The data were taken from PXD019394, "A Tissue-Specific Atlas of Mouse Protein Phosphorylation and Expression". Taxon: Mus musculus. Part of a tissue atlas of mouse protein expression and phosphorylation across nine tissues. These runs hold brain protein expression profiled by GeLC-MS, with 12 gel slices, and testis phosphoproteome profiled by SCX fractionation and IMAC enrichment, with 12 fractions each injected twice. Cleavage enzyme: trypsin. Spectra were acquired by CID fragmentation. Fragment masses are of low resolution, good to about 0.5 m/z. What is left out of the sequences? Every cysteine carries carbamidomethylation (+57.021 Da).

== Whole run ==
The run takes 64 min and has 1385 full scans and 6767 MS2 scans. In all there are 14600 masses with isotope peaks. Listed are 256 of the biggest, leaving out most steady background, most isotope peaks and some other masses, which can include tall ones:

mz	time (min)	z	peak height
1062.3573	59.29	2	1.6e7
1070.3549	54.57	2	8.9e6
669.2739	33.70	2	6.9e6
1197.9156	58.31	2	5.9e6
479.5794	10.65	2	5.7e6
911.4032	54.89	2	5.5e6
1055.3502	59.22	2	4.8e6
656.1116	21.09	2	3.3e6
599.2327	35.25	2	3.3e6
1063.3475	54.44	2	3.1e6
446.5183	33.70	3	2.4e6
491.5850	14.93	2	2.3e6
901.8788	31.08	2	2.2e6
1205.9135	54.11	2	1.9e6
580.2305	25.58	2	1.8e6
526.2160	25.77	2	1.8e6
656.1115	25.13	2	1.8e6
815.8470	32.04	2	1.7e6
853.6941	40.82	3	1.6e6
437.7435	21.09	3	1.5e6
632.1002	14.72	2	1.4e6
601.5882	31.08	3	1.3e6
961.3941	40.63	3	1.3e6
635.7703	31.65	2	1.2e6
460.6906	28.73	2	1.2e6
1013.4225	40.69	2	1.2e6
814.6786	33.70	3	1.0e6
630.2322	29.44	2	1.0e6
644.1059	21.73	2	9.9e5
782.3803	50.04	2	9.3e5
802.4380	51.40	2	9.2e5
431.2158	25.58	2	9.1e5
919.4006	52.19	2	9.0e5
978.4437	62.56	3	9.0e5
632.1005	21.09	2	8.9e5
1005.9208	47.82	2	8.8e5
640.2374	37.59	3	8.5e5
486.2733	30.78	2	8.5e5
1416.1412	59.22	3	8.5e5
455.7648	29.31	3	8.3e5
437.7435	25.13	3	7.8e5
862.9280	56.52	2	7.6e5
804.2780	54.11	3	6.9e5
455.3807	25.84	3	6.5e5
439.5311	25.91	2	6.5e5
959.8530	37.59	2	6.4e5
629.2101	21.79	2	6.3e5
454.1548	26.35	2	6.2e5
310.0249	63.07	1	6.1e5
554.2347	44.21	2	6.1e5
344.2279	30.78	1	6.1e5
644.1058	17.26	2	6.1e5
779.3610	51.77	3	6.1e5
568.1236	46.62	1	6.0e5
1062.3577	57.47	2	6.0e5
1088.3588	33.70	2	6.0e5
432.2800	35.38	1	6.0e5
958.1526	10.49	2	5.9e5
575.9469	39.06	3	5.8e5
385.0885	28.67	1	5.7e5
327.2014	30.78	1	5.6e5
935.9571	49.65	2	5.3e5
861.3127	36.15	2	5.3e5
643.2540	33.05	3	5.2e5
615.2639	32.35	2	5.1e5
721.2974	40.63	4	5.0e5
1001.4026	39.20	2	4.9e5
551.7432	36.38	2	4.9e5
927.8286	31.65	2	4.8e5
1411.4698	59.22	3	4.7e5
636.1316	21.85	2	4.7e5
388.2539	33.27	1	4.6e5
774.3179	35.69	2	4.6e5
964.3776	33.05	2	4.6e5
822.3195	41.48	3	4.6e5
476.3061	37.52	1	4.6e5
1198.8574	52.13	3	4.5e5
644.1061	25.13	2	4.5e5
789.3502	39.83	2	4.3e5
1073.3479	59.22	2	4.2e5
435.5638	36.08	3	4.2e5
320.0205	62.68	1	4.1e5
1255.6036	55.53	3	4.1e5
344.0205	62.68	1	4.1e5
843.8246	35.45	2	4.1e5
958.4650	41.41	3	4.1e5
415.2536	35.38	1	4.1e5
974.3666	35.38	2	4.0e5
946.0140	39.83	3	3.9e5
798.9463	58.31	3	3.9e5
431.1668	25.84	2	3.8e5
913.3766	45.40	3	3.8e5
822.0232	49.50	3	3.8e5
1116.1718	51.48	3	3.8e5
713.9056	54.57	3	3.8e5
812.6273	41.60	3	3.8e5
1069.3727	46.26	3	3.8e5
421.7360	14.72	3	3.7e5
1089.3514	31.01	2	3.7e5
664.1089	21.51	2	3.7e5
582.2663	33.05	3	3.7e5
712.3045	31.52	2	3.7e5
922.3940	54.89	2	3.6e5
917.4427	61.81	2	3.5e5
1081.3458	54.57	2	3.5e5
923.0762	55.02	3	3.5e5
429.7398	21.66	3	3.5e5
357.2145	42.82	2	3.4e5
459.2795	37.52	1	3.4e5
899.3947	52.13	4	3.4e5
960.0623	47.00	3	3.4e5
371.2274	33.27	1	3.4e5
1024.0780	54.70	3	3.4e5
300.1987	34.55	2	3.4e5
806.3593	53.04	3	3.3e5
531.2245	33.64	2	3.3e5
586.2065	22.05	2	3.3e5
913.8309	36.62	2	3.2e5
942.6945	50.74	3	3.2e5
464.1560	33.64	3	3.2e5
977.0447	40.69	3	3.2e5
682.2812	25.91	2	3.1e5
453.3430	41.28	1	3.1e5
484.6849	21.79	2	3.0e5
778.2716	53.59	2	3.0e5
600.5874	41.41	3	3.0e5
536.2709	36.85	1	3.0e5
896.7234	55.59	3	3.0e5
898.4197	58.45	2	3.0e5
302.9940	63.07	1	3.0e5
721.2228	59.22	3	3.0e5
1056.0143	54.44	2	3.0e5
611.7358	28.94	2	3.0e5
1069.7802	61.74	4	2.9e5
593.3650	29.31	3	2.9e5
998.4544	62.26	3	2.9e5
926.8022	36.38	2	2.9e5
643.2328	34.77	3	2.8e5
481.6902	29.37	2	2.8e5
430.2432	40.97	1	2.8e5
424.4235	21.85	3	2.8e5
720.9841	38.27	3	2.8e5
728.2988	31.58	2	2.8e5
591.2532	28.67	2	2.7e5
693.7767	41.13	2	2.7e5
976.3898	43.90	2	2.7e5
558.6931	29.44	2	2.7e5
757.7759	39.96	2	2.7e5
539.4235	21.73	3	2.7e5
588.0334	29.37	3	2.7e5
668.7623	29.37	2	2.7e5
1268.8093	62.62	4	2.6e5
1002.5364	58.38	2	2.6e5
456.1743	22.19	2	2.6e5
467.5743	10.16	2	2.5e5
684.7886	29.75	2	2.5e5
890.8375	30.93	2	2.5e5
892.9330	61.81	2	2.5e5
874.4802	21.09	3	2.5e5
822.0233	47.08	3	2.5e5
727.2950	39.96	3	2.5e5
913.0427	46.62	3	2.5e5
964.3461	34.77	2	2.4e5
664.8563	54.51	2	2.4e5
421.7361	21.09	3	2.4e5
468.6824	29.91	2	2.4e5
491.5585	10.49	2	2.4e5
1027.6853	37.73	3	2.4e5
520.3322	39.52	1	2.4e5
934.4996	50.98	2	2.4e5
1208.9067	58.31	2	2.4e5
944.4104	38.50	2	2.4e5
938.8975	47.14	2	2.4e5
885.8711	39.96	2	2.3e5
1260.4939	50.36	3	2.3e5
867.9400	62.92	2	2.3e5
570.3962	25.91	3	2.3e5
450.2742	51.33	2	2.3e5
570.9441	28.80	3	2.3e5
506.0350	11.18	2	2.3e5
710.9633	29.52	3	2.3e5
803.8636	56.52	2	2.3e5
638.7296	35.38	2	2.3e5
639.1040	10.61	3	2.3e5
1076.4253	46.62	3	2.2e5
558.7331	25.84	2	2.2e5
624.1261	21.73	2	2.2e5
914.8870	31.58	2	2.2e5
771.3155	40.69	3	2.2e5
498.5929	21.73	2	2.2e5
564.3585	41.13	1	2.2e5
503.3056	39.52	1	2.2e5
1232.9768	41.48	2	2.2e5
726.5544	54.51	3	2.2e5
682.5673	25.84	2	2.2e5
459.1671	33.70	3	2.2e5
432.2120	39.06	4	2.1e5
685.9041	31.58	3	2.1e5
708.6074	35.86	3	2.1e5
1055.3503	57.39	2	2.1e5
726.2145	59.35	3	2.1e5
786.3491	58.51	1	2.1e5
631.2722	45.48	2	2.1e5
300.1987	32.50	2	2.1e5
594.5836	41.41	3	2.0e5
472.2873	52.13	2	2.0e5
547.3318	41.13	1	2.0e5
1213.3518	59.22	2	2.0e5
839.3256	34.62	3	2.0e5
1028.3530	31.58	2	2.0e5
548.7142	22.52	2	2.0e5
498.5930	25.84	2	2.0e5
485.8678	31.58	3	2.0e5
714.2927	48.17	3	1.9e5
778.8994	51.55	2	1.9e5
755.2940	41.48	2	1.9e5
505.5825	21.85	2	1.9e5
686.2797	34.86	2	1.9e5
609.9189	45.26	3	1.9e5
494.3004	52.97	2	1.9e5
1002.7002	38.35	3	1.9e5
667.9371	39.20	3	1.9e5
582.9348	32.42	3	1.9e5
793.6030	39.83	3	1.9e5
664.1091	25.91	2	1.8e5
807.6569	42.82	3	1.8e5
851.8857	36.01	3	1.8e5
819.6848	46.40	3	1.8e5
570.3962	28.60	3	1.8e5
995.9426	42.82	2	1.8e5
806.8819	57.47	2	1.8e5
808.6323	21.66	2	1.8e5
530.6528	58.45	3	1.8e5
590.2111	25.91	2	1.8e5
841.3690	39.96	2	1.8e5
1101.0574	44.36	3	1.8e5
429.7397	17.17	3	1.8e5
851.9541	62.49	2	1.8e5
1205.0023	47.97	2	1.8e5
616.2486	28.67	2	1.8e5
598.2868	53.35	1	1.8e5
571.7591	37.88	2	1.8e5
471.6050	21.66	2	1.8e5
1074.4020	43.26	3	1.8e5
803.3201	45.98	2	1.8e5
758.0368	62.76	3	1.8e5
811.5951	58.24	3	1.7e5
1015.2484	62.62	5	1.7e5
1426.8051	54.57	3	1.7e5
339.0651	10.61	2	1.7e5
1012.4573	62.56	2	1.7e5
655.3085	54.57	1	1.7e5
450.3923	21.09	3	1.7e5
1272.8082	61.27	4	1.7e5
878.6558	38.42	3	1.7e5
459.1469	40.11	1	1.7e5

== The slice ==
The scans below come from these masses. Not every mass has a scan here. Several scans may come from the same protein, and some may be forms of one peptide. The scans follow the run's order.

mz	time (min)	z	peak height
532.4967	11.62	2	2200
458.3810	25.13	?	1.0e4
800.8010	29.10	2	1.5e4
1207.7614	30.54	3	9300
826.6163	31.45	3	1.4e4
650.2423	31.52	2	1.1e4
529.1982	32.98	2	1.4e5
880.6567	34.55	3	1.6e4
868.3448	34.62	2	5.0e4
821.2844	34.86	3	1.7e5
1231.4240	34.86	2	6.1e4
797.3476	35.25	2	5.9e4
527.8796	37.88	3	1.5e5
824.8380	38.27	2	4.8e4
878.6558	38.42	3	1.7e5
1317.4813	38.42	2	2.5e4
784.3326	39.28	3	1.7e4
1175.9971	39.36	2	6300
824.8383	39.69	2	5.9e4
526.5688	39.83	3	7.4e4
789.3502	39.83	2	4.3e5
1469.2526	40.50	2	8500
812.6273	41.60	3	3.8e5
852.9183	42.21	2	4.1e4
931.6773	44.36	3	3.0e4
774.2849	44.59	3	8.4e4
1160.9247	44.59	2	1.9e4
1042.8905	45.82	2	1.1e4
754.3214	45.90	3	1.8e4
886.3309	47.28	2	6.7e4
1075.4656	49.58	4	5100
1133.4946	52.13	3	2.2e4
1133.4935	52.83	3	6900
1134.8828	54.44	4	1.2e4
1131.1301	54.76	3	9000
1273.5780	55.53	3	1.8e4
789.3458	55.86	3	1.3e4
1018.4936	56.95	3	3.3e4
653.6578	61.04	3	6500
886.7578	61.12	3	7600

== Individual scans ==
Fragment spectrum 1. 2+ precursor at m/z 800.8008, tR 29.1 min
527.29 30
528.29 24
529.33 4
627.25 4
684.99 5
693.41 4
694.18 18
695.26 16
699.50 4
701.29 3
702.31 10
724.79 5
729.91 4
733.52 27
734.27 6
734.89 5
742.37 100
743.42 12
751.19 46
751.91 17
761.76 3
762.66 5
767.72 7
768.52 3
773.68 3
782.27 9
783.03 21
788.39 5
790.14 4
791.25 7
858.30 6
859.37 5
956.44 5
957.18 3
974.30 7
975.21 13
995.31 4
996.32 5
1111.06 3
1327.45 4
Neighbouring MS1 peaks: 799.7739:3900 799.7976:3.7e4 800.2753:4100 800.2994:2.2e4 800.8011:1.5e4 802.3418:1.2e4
Fragment annotation:
527.29 → y5
627.25 → a6
694.18 → y6
699.50 → y12²⁺
742.37 → b7
743.42 → b7 iso1
751.19 → prec-H3PO4²⁺
974.30 → b9-H3PO4
Rank 1: SNATNS[Phospho]SYS[Phospho]PPTGR picked at isotope +2 (confidence 20%); or SNATNSS[Phospho]YS[Phospho]PPTGR picked at isotope +2 (confidence 15%); or S[Phospho]NATNSSYS[Phospho]PPTGR picked at isotope +2 (confidence 10%); or SNAT[Phospho]NSSYS[Phospho]PPTGR picked at isotope +2 (confidence 5%); or another sequence or form (confidence 50%)

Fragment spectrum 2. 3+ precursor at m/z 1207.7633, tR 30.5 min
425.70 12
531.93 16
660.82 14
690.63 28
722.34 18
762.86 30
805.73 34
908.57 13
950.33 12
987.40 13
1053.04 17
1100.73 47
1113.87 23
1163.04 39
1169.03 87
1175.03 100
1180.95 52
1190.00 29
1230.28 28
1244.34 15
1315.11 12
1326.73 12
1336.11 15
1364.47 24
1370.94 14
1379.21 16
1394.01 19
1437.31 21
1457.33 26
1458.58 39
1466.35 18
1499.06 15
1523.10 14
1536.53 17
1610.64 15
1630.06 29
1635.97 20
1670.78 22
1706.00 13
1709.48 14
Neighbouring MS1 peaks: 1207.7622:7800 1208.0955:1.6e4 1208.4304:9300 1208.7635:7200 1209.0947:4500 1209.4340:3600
Fragment annotation:
690.63 → y7
987.40 → b20-H3PO4²⁺
1175.03 → prec-H3PO4³⁺
1180.95 → b23²⁺
1610.64 → b16-H2O
Rank 1: EGGGDSSASS[Phospho]PTEEEQEQGEMSACS[Phospho]DEGTAQEGK (confidence 20%); or EGGGDSSASSPT[Phospho]EEEQEQGEMSACS[Phospho]DEGTAQEGK (confidence 10%); or EGGGDSSASSPTEEEQEQGEMS[Phospho]ACS[Phospho]DEGTAQEGK (confidence 5%); or another sequence or form (confidence 65%)

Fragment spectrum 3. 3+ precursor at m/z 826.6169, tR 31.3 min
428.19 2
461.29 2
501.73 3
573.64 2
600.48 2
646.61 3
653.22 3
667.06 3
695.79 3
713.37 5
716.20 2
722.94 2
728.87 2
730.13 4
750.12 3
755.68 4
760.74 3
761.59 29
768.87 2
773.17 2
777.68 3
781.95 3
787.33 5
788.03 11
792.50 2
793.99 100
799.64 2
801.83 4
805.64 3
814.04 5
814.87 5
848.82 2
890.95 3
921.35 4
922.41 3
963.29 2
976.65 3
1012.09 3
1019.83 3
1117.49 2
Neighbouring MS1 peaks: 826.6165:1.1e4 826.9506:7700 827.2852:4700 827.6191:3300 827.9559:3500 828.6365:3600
Fragment annotation:
428.19 → y4
653.22 → y13-H3PO4²⁺
695.79 → b12²⁺
730.13 → b13-H3PO4²⁺
793.99 → prec-H3PO4³⁺
890.95 → b16-H3PO4²⁺
921.35 → y9
976.65 → b18-H3PO4²⁺
1117.49 → b21-H3PO4²⁺
Rank 1: S[Phospho]GSEDEM[Oxidation]KDADES[Phospho]PGS[Phospho]GDAPLK (confidence 45%); or SGS[Phospho]EDEM[Oxidation]KDADES[Phospho]PGS[Phospho]GDAPLK (confidence 35%); or another sequence or form (confidence 20%)

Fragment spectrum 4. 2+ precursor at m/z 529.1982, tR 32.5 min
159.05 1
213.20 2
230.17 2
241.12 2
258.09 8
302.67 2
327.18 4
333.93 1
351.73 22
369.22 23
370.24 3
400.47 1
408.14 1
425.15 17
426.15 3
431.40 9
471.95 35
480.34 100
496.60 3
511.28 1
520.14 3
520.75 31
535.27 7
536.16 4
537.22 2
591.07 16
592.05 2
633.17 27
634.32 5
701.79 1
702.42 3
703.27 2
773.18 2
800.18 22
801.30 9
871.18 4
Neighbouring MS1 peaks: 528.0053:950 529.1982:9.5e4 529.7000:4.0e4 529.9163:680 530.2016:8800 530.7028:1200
Fragment annotation:
230.17 → a2
258.09 → b2
327.18 → b3-H3PO4
351.73 → y6-H3PO4²⁺
369.22 → y3
370.24 → y3 iso1
425.15 → b3
426.15 → b3 iso1
480.34 → prec-H3PO4²⁺
520.14 → prec-H2O²⁺
535.27 → y5-H3PO4
591.07 → b5-H3PO4
592.05 → b5-H3PO4 iso1
633.17 → y5
634.32 → y5 iso1
702.42 → y6-H3PO4
773.18 → y7-H3PO4
800.18 → y6
801.30 → y6 iso1
871.18 → y7
Rank 1: WAS[Phospho]PS[Phospho]PPR (confidence 99%)

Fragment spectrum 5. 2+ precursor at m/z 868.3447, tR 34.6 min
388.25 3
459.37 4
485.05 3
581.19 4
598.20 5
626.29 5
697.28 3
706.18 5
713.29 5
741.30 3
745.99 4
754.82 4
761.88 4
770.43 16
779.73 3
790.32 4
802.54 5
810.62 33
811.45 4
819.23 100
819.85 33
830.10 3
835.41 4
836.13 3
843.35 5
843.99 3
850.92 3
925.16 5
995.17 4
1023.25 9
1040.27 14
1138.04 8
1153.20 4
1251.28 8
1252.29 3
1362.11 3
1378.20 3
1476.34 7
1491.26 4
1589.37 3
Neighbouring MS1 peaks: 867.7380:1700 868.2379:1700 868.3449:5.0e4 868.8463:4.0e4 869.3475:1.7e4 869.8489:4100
Fragment annotation:
388.25 → y3
459.37 → y4
485.05 → b4
581.19 → b5-NH3
598.20 → b5
713.29 → b6
741.30 → y6
754.82 → y12²⁺
819.23 → prec-H3PO4²⁺
925.16 → y8-H3PO4
995.17 → b8
1023.25 → y8
1040.27 → y9-H3PO4
1153.20 → y10-H3PO4
1251.28 → y10
1252.29 → y10 iso1
1476.34 → b12
1589.37 → b13
Rank 1: LNQELDS[Phospho]DDS[Phospho]AQLK (confidence 99%)

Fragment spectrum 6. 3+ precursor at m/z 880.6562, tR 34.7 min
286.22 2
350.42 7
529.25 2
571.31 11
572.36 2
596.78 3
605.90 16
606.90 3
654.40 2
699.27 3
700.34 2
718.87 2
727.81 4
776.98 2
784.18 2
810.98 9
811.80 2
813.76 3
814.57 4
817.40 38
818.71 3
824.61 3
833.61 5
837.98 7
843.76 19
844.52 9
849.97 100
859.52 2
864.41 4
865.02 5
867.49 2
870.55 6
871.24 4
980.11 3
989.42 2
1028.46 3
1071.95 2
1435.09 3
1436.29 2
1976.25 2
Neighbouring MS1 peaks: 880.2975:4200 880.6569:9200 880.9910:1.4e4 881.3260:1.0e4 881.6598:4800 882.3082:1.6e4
Fragment annotation:
350.42 → y8²⁺
571.31 → y6
572.36 → y6 iso1
596.78 → y13-H2O²⁺
605.90 → y13²⁺
654.40 → y14-H2O²⁺
699.27 → y8
718.87 → y15-H2O²⁺
727.81 → y15²⁺
813.76 → y17²⁺
865.02 → b18-H3PO4²⁺
Rank 1: CS[Phospho]SSSGGGS[Phospho]SGDEDGPELDGAPGGGKR (confidence 5%); or CSS[Phospho]SSGGGS[Phospho]SGDEDGPELDGAPGGGKR (confidence 5%); or CSSS[Phospho]SGGGS[Phospho]SGDEDGPELDGAPGGGKR (confidence 5%); or CS[Phospho]SSSGGGSS[Phospho]GDEDGPELDGAPGGGKR (confidence 5%); or another sequence or form (confidence 80%)

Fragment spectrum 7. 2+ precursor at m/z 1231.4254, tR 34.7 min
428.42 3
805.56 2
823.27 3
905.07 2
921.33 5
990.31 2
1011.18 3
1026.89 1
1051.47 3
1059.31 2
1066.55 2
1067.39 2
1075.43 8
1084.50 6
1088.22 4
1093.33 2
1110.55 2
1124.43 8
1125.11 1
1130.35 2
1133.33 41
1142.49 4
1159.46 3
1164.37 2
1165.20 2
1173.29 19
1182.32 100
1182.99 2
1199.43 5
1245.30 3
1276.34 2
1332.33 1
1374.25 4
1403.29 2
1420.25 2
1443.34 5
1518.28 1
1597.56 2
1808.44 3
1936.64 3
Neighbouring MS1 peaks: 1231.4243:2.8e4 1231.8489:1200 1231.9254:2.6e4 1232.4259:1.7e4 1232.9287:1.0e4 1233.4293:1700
Fragment annotation:
428.42 → y4
823.27 → y9-H3PO4
921.33 → y9
990.31 → y10-H3PO4
1011.18 → y18²⁺
1059.31 → b9
1088.22 → y10
1110.55 → y20-H3PO4²⁺
1159.46 → y20²⁺
1182.32 → prec-H3PO4²⁺
1199.43 → y11-H2O
1245.30 → b11
1276.34 → b12-H3PO4
1374.25 → b12
1403.29 → y13
1443.34 → b13-H3PO4
1597.56 → b15-H3PO4
1808.44 → y17-H3PO4
1936.64 → b18-H3PO4
Rank 1: SGS[Phospho]EDEMKDADES[Phospho]PGS[Phospho]GDAPLK (confidence 90%); or S[Phospho]GSEDEMKDADES[Phospho]PGS[Phospho]GDAPLK (confidence 5%)

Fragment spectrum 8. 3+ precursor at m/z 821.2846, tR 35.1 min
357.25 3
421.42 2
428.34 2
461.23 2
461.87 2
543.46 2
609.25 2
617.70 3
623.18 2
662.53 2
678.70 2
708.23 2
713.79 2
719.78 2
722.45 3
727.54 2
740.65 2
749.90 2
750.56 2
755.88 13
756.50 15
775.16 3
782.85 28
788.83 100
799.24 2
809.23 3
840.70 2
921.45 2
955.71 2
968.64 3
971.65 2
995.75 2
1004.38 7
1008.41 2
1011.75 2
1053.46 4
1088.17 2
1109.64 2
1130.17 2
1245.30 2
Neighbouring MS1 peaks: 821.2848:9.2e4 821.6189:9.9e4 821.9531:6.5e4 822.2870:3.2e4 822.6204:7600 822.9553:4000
Fragment annotation:
357.25 → y3
461.23 → y9²⁺
609.25 → y11²⁺
617.70 → y12-H3PO4²⁺
722.45 → b13-H3PO4²⁺
775.16 → y15-H3PO4²⁺
788.83 → prec-H3PO4³⁺
921.45 → y9
968.64 → b18-H3PO4²⁺
1004.38 → b19-H3PO4²⁺
1109.64 → b21-H3PO4²⁺
1130.17 → b10
1245.30 → b11
Rank 1: SGS[Phospho]EDEMKDADES[Phospho]PGS[Phospho]GDAPLK (confidence 45%); or S[Phospho]GSEDEMKDADES[Phospho]PGS[Phospho]GDAPLK (confidence 35%); or S[Phospho]GS[Phospho]EDEMKDADESPGS[Phospho]GDAPLK (confidence 10%)

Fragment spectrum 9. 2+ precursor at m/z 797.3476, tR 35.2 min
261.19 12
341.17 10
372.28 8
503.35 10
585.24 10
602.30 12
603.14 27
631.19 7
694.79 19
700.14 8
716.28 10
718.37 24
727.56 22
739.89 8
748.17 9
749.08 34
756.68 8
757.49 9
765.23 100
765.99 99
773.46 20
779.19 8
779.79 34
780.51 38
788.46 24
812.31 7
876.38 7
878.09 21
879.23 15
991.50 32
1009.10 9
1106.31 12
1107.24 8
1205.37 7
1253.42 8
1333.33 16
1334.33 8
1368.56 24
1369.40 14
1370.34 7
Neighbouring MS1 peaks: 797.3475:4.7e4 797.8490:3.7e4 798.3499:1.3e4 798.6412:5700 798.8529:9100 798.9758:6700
Fragment annotation:
261.19 → y2
341.17 → b3
372.28 → y3-H2O
503.35 → y4
585.24 → b5-H2O
603.14 → b5
631.19 → y5
700.14 → y6-H2O
716.28 → b6
718.37 → y6
739.89 → y12-H2O²⁺
749.08 → y12²⁺
788.46 → prec-H2O²⁺
876.38 → b7
991.50 → y8
1106.31 → y9
1107.24 → y9 iso1
1253.42 → y10
1333.33 → b11
1334.33 → b11 iso1
1368.56 → y11
1369.40 → y11 iso1
Rank 1: PQDM[Oxidation]DLCSQLENK (confidence 99%)

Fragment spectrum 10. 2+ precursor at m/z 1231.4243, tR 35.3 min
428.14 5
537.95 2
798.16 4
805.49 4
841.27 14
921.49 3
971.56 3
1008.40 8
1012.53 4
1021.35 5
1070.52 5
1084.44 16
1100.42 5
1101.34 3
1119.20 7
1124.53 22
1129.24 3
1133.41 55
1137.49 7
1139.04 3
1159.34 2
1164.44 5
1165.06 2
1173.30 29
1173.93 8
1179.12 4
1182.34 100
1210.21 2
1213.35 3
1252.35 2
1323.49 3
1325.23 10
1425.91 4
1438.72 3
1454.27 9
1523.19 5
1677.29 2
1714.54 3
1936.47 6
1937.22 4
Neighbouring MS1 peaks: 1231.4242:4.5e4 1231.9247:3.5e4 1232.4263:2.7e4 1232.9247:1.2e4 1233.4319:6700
Fragment annotation:
428.14 → y4
537.95 → b5-H3PO4
798.16 → b7-H3PO4
841.27 → y9
971.56 → y18²⁺
1008.40 → y10
1070.52 → y20-H3PO4²⁺
1137.49 → y11
1182.34 → prec-H3PO4²⁺
1210.21 → b10
1252.35 → y12
1323.49 → y13
1325.23 → b11
1454.27 → b12
1523.19 → b13-H3PO4
1677.29 → b15-H3PO4
1936.47 → b18-H3PO4
Rank 1: S[Phospho]GS[Phospho]EDEMKDADES[Phospho]PGSGDAPLK (confidence 80%); or another sequence or form (confidence 20%)

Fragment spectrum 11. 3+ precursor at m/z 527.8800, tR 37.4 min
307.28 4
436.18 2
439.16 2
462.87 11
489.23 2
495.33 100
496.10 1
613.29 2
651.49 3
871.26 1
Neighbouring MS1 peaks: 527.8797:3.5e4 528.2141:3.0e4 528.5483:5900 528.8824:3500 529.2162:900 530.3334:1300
Fragment annotation:
307.28 → y5²⁺
436.18 → b7-H3PO4²⁺
495.33 → prec-H3PO4³⁺
613.29 → y5
651.49 → y10²⁺
871.26 → b7-H3PO4
Rank 1: S[Phospho]LSRT[Phospho]PS[Phospho]PPPFR (confidence 40%); or S[Phospho]LS[Phospho]RTPS[Phospho]PPPFR (confidence 20%); or SLS[Phospho]RT[Phospho]PS[Phospho]PPPFR (confidence 10%); or another sequence or form (confidence 30%)

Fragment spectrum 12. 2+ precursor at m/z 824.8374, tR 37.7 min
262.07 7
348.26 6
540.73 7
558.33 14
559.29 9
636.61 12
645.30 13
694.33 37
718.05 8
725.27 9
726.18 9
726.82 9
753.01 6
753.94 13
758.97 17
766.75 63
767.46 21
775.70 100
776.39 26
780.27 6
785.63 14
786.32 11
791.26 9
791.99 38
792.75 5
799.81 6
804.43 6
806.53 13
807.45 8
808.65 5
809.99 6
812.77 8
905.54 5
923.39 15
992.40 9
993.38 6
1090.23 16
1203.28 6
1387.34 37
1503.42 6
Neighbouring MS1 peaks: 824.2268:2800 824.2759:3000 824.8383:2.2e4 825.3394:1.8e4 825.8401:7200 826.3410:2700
Fragment annotation:
262.07 → b2
348.26 → y3
558.33 → y5
645.30 → y12-H3PO4²⁺
694.33 → y12²⁺
725.27 → y6 or b7-H3PO4
726.18 → b6
775.70 → prec-H3PO4²⁺
905.54 → y8-H2O
923.39 → y8
992.40 → y9-H3PO4
1090.23 → y9
1387.34 → y12
Rank 1: TCPSLS[Phospho]PTS[Phospho]PLSNK (confidence 80%); or TCPSLS[Phospho]PT[Phospho]SPLSNK (confidence 20%)

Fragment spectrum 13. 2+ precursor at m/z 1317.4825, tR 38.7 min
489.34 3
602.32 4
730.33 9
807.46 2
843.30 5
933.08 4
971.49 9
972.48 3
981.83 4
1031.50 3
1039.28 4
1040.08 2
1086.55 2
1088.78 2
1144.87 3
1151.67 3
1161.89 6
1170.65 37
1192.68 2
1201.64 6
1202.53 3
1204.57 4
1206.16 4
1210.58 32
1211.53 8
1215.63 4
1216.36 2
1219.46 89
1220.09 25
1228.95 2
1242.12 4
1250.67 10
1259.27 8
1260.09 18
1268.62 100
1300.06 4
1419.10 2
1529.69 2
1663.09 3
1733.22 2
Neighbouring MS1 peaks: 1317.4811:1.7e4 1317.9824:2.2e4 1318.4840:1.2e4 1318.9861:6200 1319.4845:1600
Fragment annotation:
489.34 → y4
602.32 → y5
730.33 → y6
843.30 → y7
971.49 → y8
972.48 → y8 iso1
981.83 → y16-H3PO4²⁺
1039.28 → y17-H3PO4²⁺
1086.55 → y9
1144.87 → y18²⁺
1206.16 → b10-H3PO4
1215.63 → y10
1268.62 → prec-H3PO4²⁺
Rank 1: SEELDNS[Phospho]S[Phospho]S[Phospho]DDEDKLQIQEGR (confidence 85%); or another sequence or form (confidence 15%)

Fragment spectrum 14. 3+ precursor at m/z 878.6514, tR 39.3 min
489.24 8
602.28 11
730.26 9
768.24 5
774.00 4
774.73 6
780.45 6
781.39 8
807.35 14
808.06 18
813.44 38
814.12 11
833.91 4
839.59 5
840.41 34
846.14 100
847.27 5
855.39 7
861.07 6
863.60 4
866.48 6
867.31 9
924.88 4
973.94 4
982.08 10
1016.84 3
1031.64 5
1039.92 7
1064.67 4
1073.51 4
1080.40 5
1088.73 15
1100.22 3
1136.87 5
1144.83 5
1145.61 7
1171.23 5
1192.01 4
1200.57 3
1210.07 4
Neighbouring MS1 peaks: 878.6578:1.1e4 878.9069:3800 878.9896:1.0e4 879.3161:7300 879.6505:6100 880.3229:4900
Same neutral mass as scan 13, at another charge. Shared peaks include scan 13's y4, y5, y6 and y18²⁺.
Fragment annotation:
489.24 → y4
602.28 → y5
730.26 → y6
774.73 → b12²⁺
846.14 → prec-H3PO4³⁺
855.39 → b7
924.88 → y15-H3PO4²⁺
973.94 → y15²⁺
982.08 → y16-H3PO4²⁺
1016.84 → b16²⁺
1073.51 → b17²⁺
1088.73 → y17²⁺ or b18-H3PO4²⁺
1144.83 → y18²⁺
1171.23 → b9-H2O
Rank 1: SEELDNS[Phospho]S[Phospho]S[Phospho]DDEDKLQIQEGR (confidence 75%); or another sequence or form (confidence 25%)

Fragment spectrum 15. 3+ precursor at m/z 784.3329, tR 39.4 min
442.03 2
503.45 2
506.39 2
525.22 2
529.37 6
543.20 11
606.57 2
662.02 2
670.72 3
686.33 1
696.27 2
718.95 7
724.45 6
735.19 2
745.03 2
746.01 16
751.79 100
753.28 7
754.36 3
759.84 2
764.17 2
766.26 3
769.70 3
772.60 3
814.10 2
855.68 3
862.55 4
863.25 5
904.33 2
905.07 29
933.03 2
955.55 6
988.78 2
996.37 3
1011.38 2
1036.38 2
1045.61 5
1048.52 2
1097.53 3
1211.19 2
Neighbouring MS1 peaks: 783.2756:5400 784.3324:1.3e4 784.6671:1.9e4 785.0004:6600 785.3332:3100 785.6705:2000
Fragment annotation:
525.22 → b6-H2O
529.37 → y5
543.20 → b6
670.72 → b13²⁺
696.27 → y6
724.45 → y13²⁺
751.79 → prec-H3PO4³⁺
753.28 → y7
754.36 → y7 iso1
904.33 → b9
905.07 → y16²⁺
955.55 → y17²⁺
988.78 → b19²⁺
996.37 → b20-H3PO4²⁺
1011.38 → y9
1036.38 → b20-H2O²⁺
1045.61 → b20²⁺
Rank 1: APSGETPPS[Phospho]PPLEEEGS[Phospho]PGLSR (confidence 90%)

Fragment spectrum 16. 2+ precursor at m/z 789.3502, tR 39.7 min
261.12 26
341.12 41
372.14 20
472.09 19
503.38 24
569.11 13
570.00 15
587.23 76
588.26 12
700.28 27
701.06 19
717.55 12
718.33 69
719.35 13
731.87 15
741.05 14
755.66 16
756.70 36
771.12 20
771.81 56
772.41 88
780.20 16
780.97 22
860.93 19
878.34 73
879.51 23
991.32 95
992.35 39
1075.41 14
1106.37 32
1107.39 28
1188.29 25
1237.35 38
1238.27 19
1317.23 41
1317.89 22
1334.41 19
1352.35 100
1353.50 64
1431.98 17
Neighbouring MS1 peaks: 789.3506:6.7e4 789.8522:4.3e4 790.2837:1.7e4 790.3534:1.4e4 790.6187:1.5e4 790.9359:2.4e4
Relative to scan 9, the neutral mass is about 15.99 Da lighter. Shared peaks include that scan's b3, y2, y4, y6, y8 and y9. Shifted by that mass, divided by the ion's charge: that scan's b5 to 587.23, b6 to 700.28, y10 to 1237.35, y11 to 1352.35, y12²⁺ to 741.05.
Fragment annotation:
261.12 → y2
341.12 → b3
372.14 → y3-H2O
472.09 → b4
503.38 → y4
569.11 → b5-H2O
570.00 → b5-NH3
587.23 → b5
588.26 → b5 iso1
700.28 → b6
718.33 → y6
719.35 → y6 iso1
731.87 → y12-H2O²⁺
741.05 → y12²⁺
780.20 → prec-H2O²⁺
878.34 → y7
879.51 → y7 iso1
991.32 → y8
992.35 → y8 iso1
1075.41 → b9
1106.37 → y9
1107.39 → y9 iso1
1188.29 → b10
1237.35 → y10
1238.27 → y10 iso1
1334.41 → y11-H2O
1352.35 → y11
1353.50 → y11 iso1
Rank 1: PQDMDLCSQLENK (confidence 99%)

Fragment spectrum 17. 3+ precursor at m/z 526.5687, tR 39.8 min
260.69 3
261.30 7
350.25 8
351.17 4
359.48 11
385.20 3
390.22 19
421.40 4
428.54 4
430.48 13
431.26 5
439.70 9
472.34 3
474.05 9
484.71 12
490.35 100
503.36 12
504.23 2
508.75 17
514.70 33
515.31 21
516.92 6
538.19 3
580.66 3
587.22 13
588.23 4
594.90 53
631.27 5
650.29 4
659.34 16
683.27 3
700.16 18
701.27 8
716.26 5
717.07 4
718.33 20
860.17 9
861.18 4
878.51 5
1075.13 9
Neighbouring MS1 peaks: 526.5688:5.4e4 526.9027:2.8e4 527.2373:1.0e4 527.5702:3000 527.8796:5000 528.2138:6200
Same neutral mass as scan 16, at another charge and at about the same time. Recurring here: that scan's b4, b5, b6, y2, y4, y6 and y7.
Fragment annotation:
261.30 → y2
359.48 → y6²⁺
390.22 → y3
439.70 → y7²⁺
472.34 → b4
474.05 → b8²⁺
503.36 → y4
504.23 → y4 iso1
538.19 → b9²⁺
587.22 → b5
588.23 → b5 iso1
594.90 → b10²⁺
631.27 → y5
650.29 → b11-H2O²⁺
659.34 → b11²⁺
683.27 → b6-NH3
700.16 → b6
701.27 → b6 iso1
716.26 → b12²⁺
718.33 → y6
860.17 → b7
861.18 → b7 iso1
878.51 → y7
Rank 1: PQDMDLCSQLENK (confidence 99%)

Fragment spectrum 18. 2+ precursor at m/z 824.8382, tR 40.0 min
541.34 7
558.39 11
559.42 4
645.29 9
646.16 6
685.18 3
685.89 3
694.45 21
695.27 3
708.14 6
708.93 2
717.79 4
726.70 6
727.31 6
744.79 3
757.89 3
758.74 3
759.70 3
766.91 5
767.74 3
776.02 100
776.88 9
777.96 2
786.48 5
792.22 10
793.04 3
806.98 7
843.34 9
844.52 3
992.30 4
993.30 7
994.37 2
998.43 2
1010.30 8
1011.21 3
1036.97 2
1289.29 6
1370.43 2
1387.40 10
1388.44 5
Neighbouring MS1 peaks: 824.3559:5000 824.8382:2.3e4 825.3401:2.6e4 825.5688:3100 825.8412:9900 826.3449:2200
Fragment annotation:
558.39 → y5
559.42 → y5 iso1
645.29 → y6
694.45 → y12²⁺
708.14 → b6-H3PO4
776.02 → prec-H3PO4²⁺
843.34 → y8
844.52 → y8 iso1
992.30 → y9-H2O
1010.30 → y9
1011.21 → y9 iso1
1387.40 → y12
Rank 1: TCPS[Phospho]LS[Phospho]PTSPLSNK (confidence 55%); or TCPSLS[Phospho]PTS[Phospho]PLSNK (confidence 25%); or TCPS[Phospho]LSPTS[Phospho]PLSNK (confidence 10%)

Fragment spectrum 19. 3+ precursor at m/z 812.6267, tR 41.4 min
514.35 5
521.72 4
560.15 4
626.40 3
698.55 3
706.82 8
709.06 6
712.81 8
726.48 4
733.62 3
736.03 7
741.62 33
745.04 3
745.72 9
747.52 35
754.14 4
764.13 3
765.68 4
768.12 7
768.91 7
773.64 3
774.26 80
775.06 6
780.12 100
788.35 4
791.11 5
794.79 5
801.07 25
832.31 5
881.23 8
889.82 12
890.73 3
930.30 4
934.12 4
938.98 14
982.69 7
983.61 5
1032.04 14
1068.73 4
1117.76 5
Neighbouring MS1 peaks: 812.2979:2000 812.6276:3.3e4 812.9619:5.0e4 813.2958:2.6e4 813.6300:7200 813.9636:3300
Fragment annotation:
560.15 → b5
698.55 → y12-H3PO4²⁺
712.81 → y18-H3PO4³⁺
741.62 → y19-H3PO4³⁺ or y13-H3PO4²⁺
745.72 → y18³⁺
747.52 → y12²⁺
774.26 → y19³⁺
780.12 → prec-H3PO4³⁺
832.31 → y14-H3PO4²⁺
889.82 → y15-H3PO4²⁺
938.98 → y15²⁺
1032.04 → y16²⁺
Rank 1: DSGNWDT[Phospho]SGS[Phospho]ELS[Phospho]EGELEKR (confidence 55%); or DSGNWDTS[Phospho]GS[Phospho]ELS[Phospho]EGELEKR (confidence 20%); or DSGNWDT[Phospho]S[Phospho]GSELS[Phospho]EGELEKR (confidence 10%); or another sequence or form (confidence 15%)

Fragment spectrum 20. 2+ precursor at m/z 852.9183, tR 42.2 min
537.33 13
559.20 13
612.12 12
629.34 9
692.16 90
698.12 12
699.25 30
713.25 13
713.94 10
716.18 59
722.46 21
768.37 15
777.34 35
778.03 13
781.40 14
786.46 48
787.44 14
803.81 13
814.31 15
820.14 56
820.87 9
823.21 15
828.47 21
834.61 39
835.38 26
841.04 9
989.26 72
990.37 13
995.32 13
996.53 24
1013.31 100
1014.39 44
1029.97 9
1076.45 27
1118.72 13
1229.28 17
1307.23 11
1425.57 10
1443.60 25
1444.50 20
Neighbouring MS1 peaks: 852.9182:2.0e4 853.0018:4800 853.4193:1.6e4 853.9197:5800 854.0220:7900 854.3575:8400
Fragment annotation:
612.12 → b7-NH3
629.34 → b7
692.16 → y6
698.12 → b8-H2O
699.25 → b8-NH3
716.18 → b8
989.26 → y9
990.37 → y9 iso1
995.32 → b11-H2O
1013.31 → b11
1014.39 → b11 iso1
1076.45 → y10
1229.28 → b13
1307.23 → y13
1425.57 → b15-H2O
1443.60 → b15
1444.50 → b15 iso1
Rank 1: LGNLSGSSPTVSETLQD (confidence 90%)

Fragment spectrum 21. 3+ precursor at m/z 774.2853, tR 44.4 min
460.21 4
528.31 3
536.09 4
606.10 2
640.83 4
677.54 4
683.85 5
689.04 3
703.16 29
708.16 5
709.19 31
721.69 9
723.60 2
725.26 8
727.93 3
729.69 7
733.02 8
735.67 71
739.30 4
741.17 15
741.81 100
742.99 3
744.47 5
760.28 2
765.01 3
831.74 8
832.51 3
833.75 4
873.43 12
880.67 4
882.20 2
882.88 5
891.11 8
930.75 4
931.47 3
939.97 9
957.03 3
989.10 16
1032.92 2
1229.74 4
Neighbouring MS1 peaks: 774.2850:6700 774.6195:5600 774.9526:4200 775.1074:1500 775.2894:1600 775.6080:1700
Fragment annotation:
683.85 → y11-H3PO4²⁺
721.69 → y16³⁺
733.02 → y11²⁺ or b12-H3PO4²⁺
741.81 → prec-H3PO4³⁺
831.74 → y13-H3PO4²⁺
939.97 → y15-H3PO4²⁺
989.10 → y15²⁺
1032.92 → y16-H3PO4²⁺
Rank 1: TGWDTS[Phospho]ES[Phospho]ELS[Phospho]EGELERR (confidence 80%); or another sequence or form (confidence 20%)

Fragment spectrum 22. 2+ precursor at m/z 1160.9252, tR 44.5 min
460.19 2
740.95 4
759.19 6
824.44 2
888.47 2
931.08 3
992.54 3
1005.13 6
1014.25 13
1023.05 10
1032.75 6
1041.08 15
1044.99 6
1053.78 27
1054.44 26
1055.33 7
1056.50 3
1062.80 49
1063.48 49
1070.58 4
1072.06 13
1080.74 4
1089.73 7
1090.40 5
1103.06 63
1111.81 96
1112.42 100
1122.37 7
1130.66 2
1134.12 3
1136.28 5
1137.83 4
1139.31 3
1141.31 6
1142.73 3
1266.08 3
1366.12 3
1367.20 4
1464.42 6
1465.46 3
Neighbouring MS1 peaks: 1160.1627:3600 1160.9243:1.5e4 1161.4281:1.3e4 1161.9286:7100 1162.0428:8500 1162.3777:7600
Fragment annotation:
888.47 → y7
1070.58 → y9-H3PO4
1112.42 → prec-H3PO4²⁺
1464.42 → b12-H3PO4
1465.46 → b12-H3PO4 iso1
Rank 1: TGWDT[Phospho]S[Phospho]ESELS[Phospho]EGELERR (confidence 25%); or TGWDTS[Phospho]ES[Phospho]ELS[Phospho]EGELERR (confidence 20%); or TGWDT[Phospho]SES[Phospho]ELS[Phospho]EGELERR (confidence 15%); or T[Phospho]GWDTS[Phospho]ESELS[Phospho]EGELERR (confidence 5%); or another sequence or form (confidence 35%)

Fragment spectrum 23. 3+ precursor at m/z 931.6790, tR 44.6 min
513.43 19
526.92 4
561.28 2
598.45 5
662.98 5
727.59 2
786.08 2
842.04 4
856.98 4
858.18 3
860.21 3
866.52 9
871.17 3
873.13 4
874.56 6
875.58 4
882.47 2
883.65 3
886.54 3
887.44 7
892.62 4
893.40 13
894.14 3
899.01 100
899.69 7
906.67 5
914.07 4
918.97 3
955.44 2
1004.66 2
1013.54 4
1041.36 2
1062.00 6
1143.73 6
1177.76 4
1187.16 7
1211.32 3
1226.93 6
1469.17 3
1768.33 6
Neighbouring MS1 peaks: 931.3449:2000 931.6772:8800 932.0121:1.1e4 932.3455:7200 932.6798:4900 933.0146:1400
Fragment annotation:
513.43 → y8²⁺
598.45 → y10²⁺
662.98 → y11²⁺
727.59 → y12²⁺
871.17 → y21³⁺
899.01 → prec-H3PO4³⁺
955.44 → y16-H3PO4²⁺
1004.66 → y16²⁺
1062.00 → y17²⁺
1143.73 → y18²⁺
1211.32 → b10
1226.93 → y19²⁺
Rank 1: [Gln->pyro-Glu]-QASAS[Phospho]YDS[Phospho]EEEEEGLPMSYDEKR (confidence 60%); or [Gln->pyro-Glu]-QAS[Phospho]ASYDS[Phospho]EEEEEGLPMSYDEKR (confidence 15%); or [Gln->pyro-Glu]-QASASY[Phospho]DS[Phospho]EEEEEGLPMSYDEKR (confidence 10%)

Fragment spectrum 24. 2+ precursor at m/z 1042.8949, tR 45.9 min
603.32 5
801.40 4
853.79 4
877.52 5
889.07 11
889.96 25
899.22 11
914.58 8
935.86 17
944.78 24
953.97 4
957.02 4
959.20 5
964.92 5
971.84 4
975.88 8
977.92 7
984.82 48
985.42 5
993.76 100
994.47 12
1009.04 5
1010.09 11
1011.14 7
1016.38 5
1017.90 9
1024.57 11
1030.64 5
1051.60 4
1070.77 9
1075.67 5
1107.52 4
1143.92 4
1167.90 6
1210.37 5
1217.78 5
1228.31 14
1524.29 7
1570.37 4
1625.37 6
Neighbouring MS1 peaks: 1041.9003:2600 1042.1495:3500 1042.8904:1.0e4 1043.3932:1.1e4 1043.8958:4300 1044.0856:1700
Fragment annotation:
603.32 → y5
801.40 → y7-H3PO4
899.22 → y7
993.76 → prec-H3PO4²⁺
1210.37 → y10-H2O
1228.31 → y10
1524.29 → y12
1570.37 → b14-H3PO4
1625.37 → y13
Rank 1: TGWDTS[Phospho]ESELS[Phospho]EGELER (confidence 30%); or T[Phospho]GWDTSESELS[Phospho]EGELER (confidence 30%); or TGWDT[Phospho]SESELS[Phospho]EGELER (confidence 20%); or TGWDTSES[Phospho]ELS[Phospho]EGELER (confidence 15%)

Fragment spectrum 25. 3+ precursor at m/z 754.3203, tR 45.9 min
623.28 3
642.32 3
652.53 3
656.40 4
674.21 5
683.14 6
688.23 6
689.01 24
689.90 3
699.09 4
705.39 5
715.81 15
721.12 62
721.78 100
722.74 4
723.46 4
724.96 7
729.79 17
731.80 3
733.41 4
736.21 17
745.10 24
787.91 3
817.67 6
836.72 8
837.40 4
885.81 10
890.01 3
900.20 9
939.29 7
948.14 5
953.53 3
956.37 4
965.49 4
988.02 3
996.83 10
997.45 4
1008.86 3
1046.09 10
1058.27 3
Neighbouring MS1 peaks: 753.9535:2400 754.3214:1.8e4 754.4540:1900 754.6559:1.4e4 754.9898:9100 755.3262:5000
Fragment annotation:
715.81 → b14-H3PO4²⁺
721.78 → prec-H3PO4³⁺
733.41 → y7
885.81 → b16²⁺
900.20 → y8
956.37 → b10
965.49 → b19-H3PO4²⁺
996.83 → y19-H3PO4²⁺
1008.86 → b20-H3PO4²⁺
1046.09 → y19²⁺
Rank 1: GIDVSRASLGS[Phospho]S[Phospho]AS[Phospho]LEGSLSK (confidence 15%); or GIDVSRAS[Phospho]LGS[Phospho]SAS[Phospho]LEGSLSK (confidence 15%); or GIDVSRAS[Phospho]LGSS[Phospho]AS[Phospho]LEGSLSK (confidence 10%); or GIDVS[Phospho]RAS[Phospho]LGSSAS[Phospho]LEGSLSK (confidence 10%); or another sequence or form (confidence 50%)

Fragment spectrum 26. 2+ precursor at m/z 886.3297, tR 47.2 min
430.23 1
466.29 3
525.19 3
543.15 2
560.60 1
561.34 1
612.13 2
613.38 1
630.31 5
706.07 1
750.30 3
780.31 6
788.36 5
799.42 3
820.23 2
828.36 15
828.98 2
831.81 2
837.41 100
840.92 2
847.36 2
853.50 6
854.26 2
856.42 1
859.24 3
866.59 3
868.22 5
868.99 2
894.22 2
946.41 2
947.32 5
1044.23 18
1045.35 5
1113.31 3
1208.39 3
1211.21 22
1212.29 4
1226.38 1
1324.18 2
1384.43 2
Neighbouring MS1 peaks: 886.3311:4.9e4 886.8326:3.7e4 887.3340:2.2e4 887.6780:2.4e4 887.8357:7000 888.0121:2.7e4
Fragment annotation:
466.29 → y4
630.31 → b6-H3PO4
750.30 → y13-H3PO4²⁺
780.31 → y7
799.42 → y13²⁺
837.41 → prec-H3PO4²⁺
894.22 → b8-H3PO4
946.41 → y9-H3PO4
947.32 → y8
1044.23 → y9
1045.35 → y9 iso1
1113.31 → y10-H3PO4
1208.39 → b11-H3PO4
1211.21 → y10
1212.29 → y10 iso1
1226.38 → y11-H3PO4
Rank 1: SSWSLS[Phospho]PS[Phospho]PGCSGFR (confidence 99%)

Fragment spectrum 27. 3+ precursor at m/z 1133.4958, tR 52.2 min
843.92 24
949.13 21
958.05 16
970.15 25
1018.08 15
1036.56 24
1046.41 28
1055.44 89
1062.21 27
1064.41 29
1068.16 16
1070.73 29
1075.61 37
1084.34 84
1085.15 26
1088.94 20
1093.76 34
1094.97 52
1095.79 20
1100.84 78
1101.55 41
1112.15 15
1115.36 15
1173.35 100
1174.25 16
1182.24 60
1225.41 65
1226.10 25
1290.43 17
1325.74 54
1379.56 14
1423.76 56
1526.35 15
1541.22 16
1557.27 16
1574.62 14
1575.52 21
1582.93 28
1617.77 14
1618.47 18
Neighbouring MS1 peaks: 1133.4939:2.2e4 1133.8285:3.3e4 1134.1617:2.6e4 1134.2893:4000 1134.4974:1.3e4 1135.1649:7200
Fragment annotation:
949.13 → b9
958.05 → y17-H3PO4²⁺
1046.41 → y18-H2O²⁺
1055.44 → y18²⁺
1064.41 → b19-H3PO4²⁺
1084.34 → y19-H3PO4²⁺
1100.84 → prec-H3PO4³⁺
1115.36 → b11-H2O
1173.35 → y11
1174.25 → y11 iso1
1182.24 → y20²⁺
1225.41 → y21²⁺
1325.74 → y23²⁺
1423.76 → y25²⁺
1526.35 → b27²⁺
1582.93 → b28²⁺
1617.77 → b29-H2O²⁺
Rank 1: SACFSPVSLSPRPCS[Phospho]PFST[Phospho]PPPTS[Phospho]PVALSK (confidence 30%); or SACFSPVSLSPRPCS[Phospho]PFS[Phospho]TPPPTS[Phospho]PVALSK (confidence 25%); or SACFSPVSLS[Phospho]PRPCS[Phospho]PFSTPPPTS[Phospho]PVALSK (confidence 10%); or another sequence or form (confidence 35%)

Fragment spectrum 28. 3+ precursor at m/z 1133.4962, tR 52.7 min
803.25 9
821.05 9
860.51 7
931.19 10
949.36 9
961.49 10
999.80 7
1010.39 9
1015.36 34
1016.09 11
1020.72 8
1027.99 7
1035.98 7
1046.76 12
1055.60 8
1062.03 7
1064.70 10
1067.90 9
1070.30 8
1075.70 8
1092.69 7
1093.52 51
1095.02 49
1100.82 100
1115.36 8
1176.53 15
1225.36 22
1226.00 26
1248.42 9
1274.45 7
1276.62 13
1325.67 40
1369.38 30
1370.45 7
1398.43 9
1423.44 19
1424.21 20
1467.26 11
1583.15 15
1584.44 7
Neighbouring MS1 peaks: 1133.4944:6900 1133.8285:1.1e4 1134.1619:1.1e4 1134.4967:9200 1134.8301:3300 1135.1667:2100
Fragment annotation:
949.36 → b9
961.49 → y9-H2O
1015.36 → y18²⁺
1064.70 → b19-H3PO4²⁺
1075.70 → y11-H3PO4
1093.52 → y19²⁺
1100.82 → prec-H3PO4³⁺
1115.36 → b11-H3PO4
1176.53 → y21-H3PO4²⁺
1226.00 → y21²⁺
1276.62 → y23-H3PO4²⁺
1325.67 → y23²⁺
1369.38 → b12
1370.45 → b12 iso1
1423.44 → y25²⁺ or y13-H2O
1467.26 → y26²⁺
1583.15 → b28²⁺
Rank 1: SACFSPVSLS[Phospho]PRPCSPFST[Phospho]PPPTS[Phospho]PVALSK (confidence 20%); or SACFSPVSLS[Phospho]PRPCS[Phospho]PFS[Phospho]TPPPTSPVALSK (confidence 15%); or SACFSPVSLSPRPCS[Phospho]PFST[Phospho]PPPTS[Phospho]PVALSK (confidence 10%); or SACFSPVSLS[Phospho]PRPCS[Phospho]PFSTPPPTS[Phospho]PVALSK (confidence 10%); or another sequence or form (confidence 45%)

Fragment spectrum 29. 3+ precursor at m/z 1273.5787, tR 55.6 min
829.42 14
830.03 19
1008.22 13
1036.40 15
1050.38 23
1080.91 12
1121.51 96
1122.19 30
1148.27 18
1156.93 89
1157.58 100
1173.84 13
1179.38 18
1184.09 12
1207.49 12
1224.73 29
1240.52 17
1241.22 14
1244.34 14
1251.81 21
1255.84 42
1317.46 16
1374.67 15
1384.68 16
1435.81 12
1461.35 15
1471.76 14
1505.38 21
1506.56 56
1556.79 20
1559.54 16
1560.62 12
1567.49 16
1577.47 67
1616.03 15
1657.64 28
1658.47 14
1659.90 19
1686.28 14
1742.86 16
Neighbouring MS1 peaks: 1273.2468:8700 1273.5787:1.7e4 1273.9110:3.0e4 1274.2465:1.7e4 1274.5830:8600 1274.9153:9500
Fragment annotation: -
Rank 1: no confident match

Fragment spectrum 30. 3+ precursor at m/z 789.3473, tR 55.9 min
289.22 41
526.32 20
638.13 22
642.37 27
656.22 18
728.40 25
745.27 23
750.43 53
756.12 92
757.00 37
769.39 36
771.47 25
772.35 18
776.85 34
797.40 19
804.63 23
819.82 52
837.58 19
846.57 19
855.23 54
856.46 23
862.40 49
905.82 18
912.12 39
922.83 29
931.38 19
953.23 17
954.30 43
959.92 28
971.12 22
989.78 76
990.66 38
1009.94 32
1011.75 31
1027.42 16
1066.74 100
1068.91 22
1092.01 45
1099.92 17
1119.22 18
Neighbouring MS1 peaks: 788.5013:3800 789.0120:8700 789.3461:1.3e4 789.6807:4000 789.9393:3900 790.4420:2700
Fragment annotation:
289.22 → y3
526.32 → b5-NH3
642.37 → y6
656.22 → b6
819.82 → y14²⁺
846.57 → y15-H2O²⁺
855.23 → y15²⁺
862.40 → b15²⁺
905.82 → b16²⁺
912.12 → y16²⁺
989.78 → b17²⁺
1011.75 → y18²⁺
Rank 1: ENVSLLAEDLEES[Phospho]LTSS[Phospho]VGGR picked at isotope +1 (confidence 45%); or ENVSLLAEDLEES[Phospho]LTS[Phospho]SVGGR picked at isotope +1 (confidence 30%); or ENVSLLAEDLEESLT[Phospho]SS[Phospho]VGGR picked at isotope +1 (confidence 10%); or ENVSLLAEDLEESLT[Phospho]S[Phospho]SVGGR picked at isotope +1 (confidence 5%); or another sequence or form (confidence 10%)

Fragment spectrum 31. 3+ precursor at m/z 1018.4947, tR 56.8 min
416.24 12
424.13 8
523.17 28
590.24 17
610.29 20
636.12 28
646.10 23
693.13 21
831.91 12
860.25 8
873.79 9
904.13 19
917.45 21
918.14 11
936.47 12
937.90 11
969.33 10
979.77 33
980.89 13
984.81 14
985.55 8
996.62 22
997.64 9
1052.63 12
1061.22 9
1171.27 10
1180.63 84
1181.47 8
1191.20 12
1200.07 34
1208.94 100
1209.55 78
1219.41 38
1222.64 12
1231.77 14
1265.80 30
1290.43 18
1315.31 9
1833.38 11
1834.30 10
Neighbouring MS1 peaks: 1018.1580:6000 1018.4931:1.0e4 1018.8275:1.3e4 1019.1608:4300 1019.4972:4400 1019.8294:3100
Fragment annotation: -
Rank 1: no confident match

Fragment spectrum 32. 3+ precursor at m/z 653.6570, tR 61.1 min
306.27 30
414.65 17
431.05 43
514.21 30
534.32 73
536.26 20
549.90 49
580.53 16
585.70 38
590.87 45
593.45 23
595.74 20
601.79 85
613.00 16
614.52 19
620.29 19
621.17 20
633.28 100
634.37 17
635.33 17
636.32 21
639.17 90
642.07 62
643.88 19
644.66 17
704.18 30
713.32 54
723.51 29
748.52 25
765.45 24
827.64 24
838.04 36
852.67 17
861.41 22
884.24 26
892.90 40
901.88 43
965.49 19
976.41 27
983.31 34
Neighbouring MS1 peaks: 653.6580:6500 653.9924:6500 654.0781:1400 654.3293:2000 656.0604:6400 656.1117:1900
Fragment annotation:
306.27 → y2
514.21 → b4
534.32 → y4
549.90 → b9²⁺
593.45 → y10-H2O²⁺
614.52 → b10²⁺
633.28 → y5
634.37 → y5 iso1
642.07 → b5
713.32 → b12²⁺
723.51 → y12²⁺
827.64 → b14²⁺
838.04 → y14²⁺
861.41 → y7
892.90 → b15²⁺
901.88 → y15²⁺
965.49 → b8-H2O
976.41 → y8
983.31 → b8
Rank 1: [Carbamyl]-LQQTQNQVDEVVDIMR (confidence 85%); or another sequence or form (confidence 15%)

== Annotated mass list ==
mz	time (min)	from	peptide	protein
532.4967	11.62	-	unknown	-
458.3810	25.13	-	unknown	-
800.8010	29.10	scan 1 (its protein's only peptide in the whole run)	SNATNS[Phospho]SYS[Phospho]PPTGR picked at isotope +2 (only a guess)	Tiam1, if the peptide is right (rests on one peptide)
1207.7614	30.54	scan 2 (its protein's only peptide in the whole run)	EGGGDSSASS[Phospho]PTEEEQEQGEMSACS[Phospho]DEGTAQEGK (only a guess)	Marcksl1, if the peptide is right (rests on one peptide)
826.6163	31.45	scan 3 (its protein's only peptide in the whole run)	S[Phospho]GSEDEM[Oxidation]KDADES[Phospho]PGS[Phospho]GDAPLK (only a guess)	Clgn, if the peptide is right (rests on one peptide)
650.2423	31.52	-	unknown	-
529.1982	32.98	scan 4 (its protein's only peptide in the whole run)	WAS[Phospho]PS[Phospho]PPR	Znf318 (rests on one peptide)
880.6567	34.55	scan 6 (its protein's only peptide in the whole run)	CS[Phospho]SSSGGGS[Phospho]SGDEDGPELDGAPGGGKR (only a guess)	Rcc2, if the peptide is right (rests on one peptide)
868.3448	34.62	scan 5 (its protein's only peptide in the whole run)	LNQELDS[Phospho]DDS[Phospho]AQLK	Cep162 (rests on one peptide)
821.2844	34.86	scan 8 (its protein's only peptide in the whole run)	SGS[Phospho]EDEMKDADES[Phospho]PGS[Phospho]GDAPLK (site uncertain)	Clgn (rests on one peptide)
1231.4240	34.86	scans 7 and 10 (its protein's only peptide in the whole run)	SGS[Phospho]EDEMKDADES[Phospho]PGS[Phospho]GDAPLK (site uncertain)	Clgn (rests on one peptide)
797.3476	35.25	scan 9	PQDM[Oxidation]DLCSQLENK	Setx
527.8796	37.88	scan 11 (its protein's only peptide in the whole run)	S[Phospho]LSRT[Phospho]PS[Phospho]PPPFR (only a guess)	Rsrc2, if the peptide is right (rests on one peptide)
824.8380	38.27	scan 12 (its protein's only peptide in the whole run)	TCPSLS[Phospho]PTS[Phospho]PLSNK (site uncertain)	Pias1 (rests on one peptide)
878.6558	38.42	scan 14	SEELDNS[Phospho]S[Phospho]S[Phospho]DDEDKLQIQEGR (uncertain)	Setx, if the peptide is right
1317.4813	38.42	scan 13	SEELDNS[Phospho]S[Phospho]S[Phospho]DDEDKLQIQEGR	Setx
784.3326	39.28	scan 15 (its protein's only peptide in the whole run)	APSGETPPS[Phospho]PPLEEEGS[Phospho]PGLSR	Znf219 (rests on one peptide)
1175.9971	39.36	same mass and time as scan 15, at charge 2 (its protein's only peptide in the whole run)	APSGETPPS[Phospho]PPLEEEGS[Phospho]PGLSR	Znf219 (rests on one peptide)
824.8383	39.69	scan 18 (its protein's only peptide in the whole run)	TCPS[Phospho]LS[Phospho]PTSPLSNK (site uncertain)	Pias1 (rests on one peptide)
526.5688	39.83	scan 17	PQDMDLCSQLENK	Setx
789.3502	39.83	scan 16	PQDMDLCSQLENK	Setx
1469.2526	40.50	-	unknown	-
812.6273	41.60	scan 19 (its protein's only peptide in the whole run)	DSGNWDT[Phospho]SGS[Phospho]ELS[Phospho]EGELEKR (site uncertain)	Prpf40a (rests on one peptide)
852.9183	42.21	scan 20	LGNLSGSSPTVSETLQD	Enthd1
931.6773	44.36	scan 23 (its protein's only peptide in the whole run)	[Gln->pyro-Glu]-QASAS[Phospho]YDS[Phospho]EEEEEGLPMSYDEKR (site uncertain)	Brd3 (rests on one peptide)
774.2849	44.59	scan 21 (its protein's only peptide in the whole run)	TGWDTS[Phospho]ES[Phospho]ELS[Phospho]EGELERR (uncertain)	Prpf40b, if the peptide is right (rests on one peptide)
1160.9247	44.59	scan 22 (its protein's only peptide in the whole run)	TGWDT[Phospho]S[Phospho]ESELS[Phospho]EGELERR (only a guess)	Prpf40b, if the peptide is right (rests on one peptide)
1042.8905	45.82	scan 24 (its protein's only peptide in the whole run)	TGWDTS[Phospho]ESELS[Phospho]EGELER (site uncertain)	Prpf40b (rests on one peptide)
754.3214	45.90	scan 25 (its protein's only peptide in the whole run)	GIDVSRASLGS[Phospho]S[Phospho]AS[Phospho]LEGSLSK (only a guess)	Dennd4a, if the peptide is right (rests on one peptide)
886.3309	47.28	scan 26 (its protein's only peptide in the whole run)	SSWSLS[Phospho]PS[Phospho]PGCSGFR	Stk11ip (rests on one peptide)
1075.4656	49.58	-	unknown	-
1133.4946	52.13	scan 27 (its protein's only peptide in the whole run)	SACFSPVSLSPRPCS[Phospho]PFST[Phospho]PPPTS[Phospho]PVALSK (only a guess)	Pdlim2, if the peptide is right (rests on one peptide)
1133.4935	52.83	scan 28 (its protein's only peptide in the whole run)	SACFSPVSLS[Phospho]PRPCSPFST[Phospho]PPPTS[Phospho]PVALSK (only a guess)	Pdlim2, if the peptide is right (rests on one peptide)
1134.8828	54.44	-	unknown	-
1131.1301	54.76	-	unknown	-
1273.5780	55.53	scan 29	unknown	-
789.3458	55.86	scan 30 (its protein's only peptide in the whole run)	ENVSLLAEDLEES[Phospho]LTSS[Phospho]VGGR picked at isotope +1 (site uncertain)	Nup133 (rests on one peptide)
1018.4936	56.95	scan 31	unknown	-
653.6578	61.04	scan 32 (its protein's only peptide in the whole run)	[Carbamyl]-LQQTQNQVDEVVDIMR	Vamp3 (rests on one peptide)
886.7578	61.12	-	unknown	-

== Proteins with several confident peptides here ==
- Scans 9, 13, 16 and 17: 2 peptides of Probable helicase senataxin (Setx, A2AKX3). These scans cover residues 864-884 and 1487-1499 of its 2646 residues. Scan 14 may belong here too.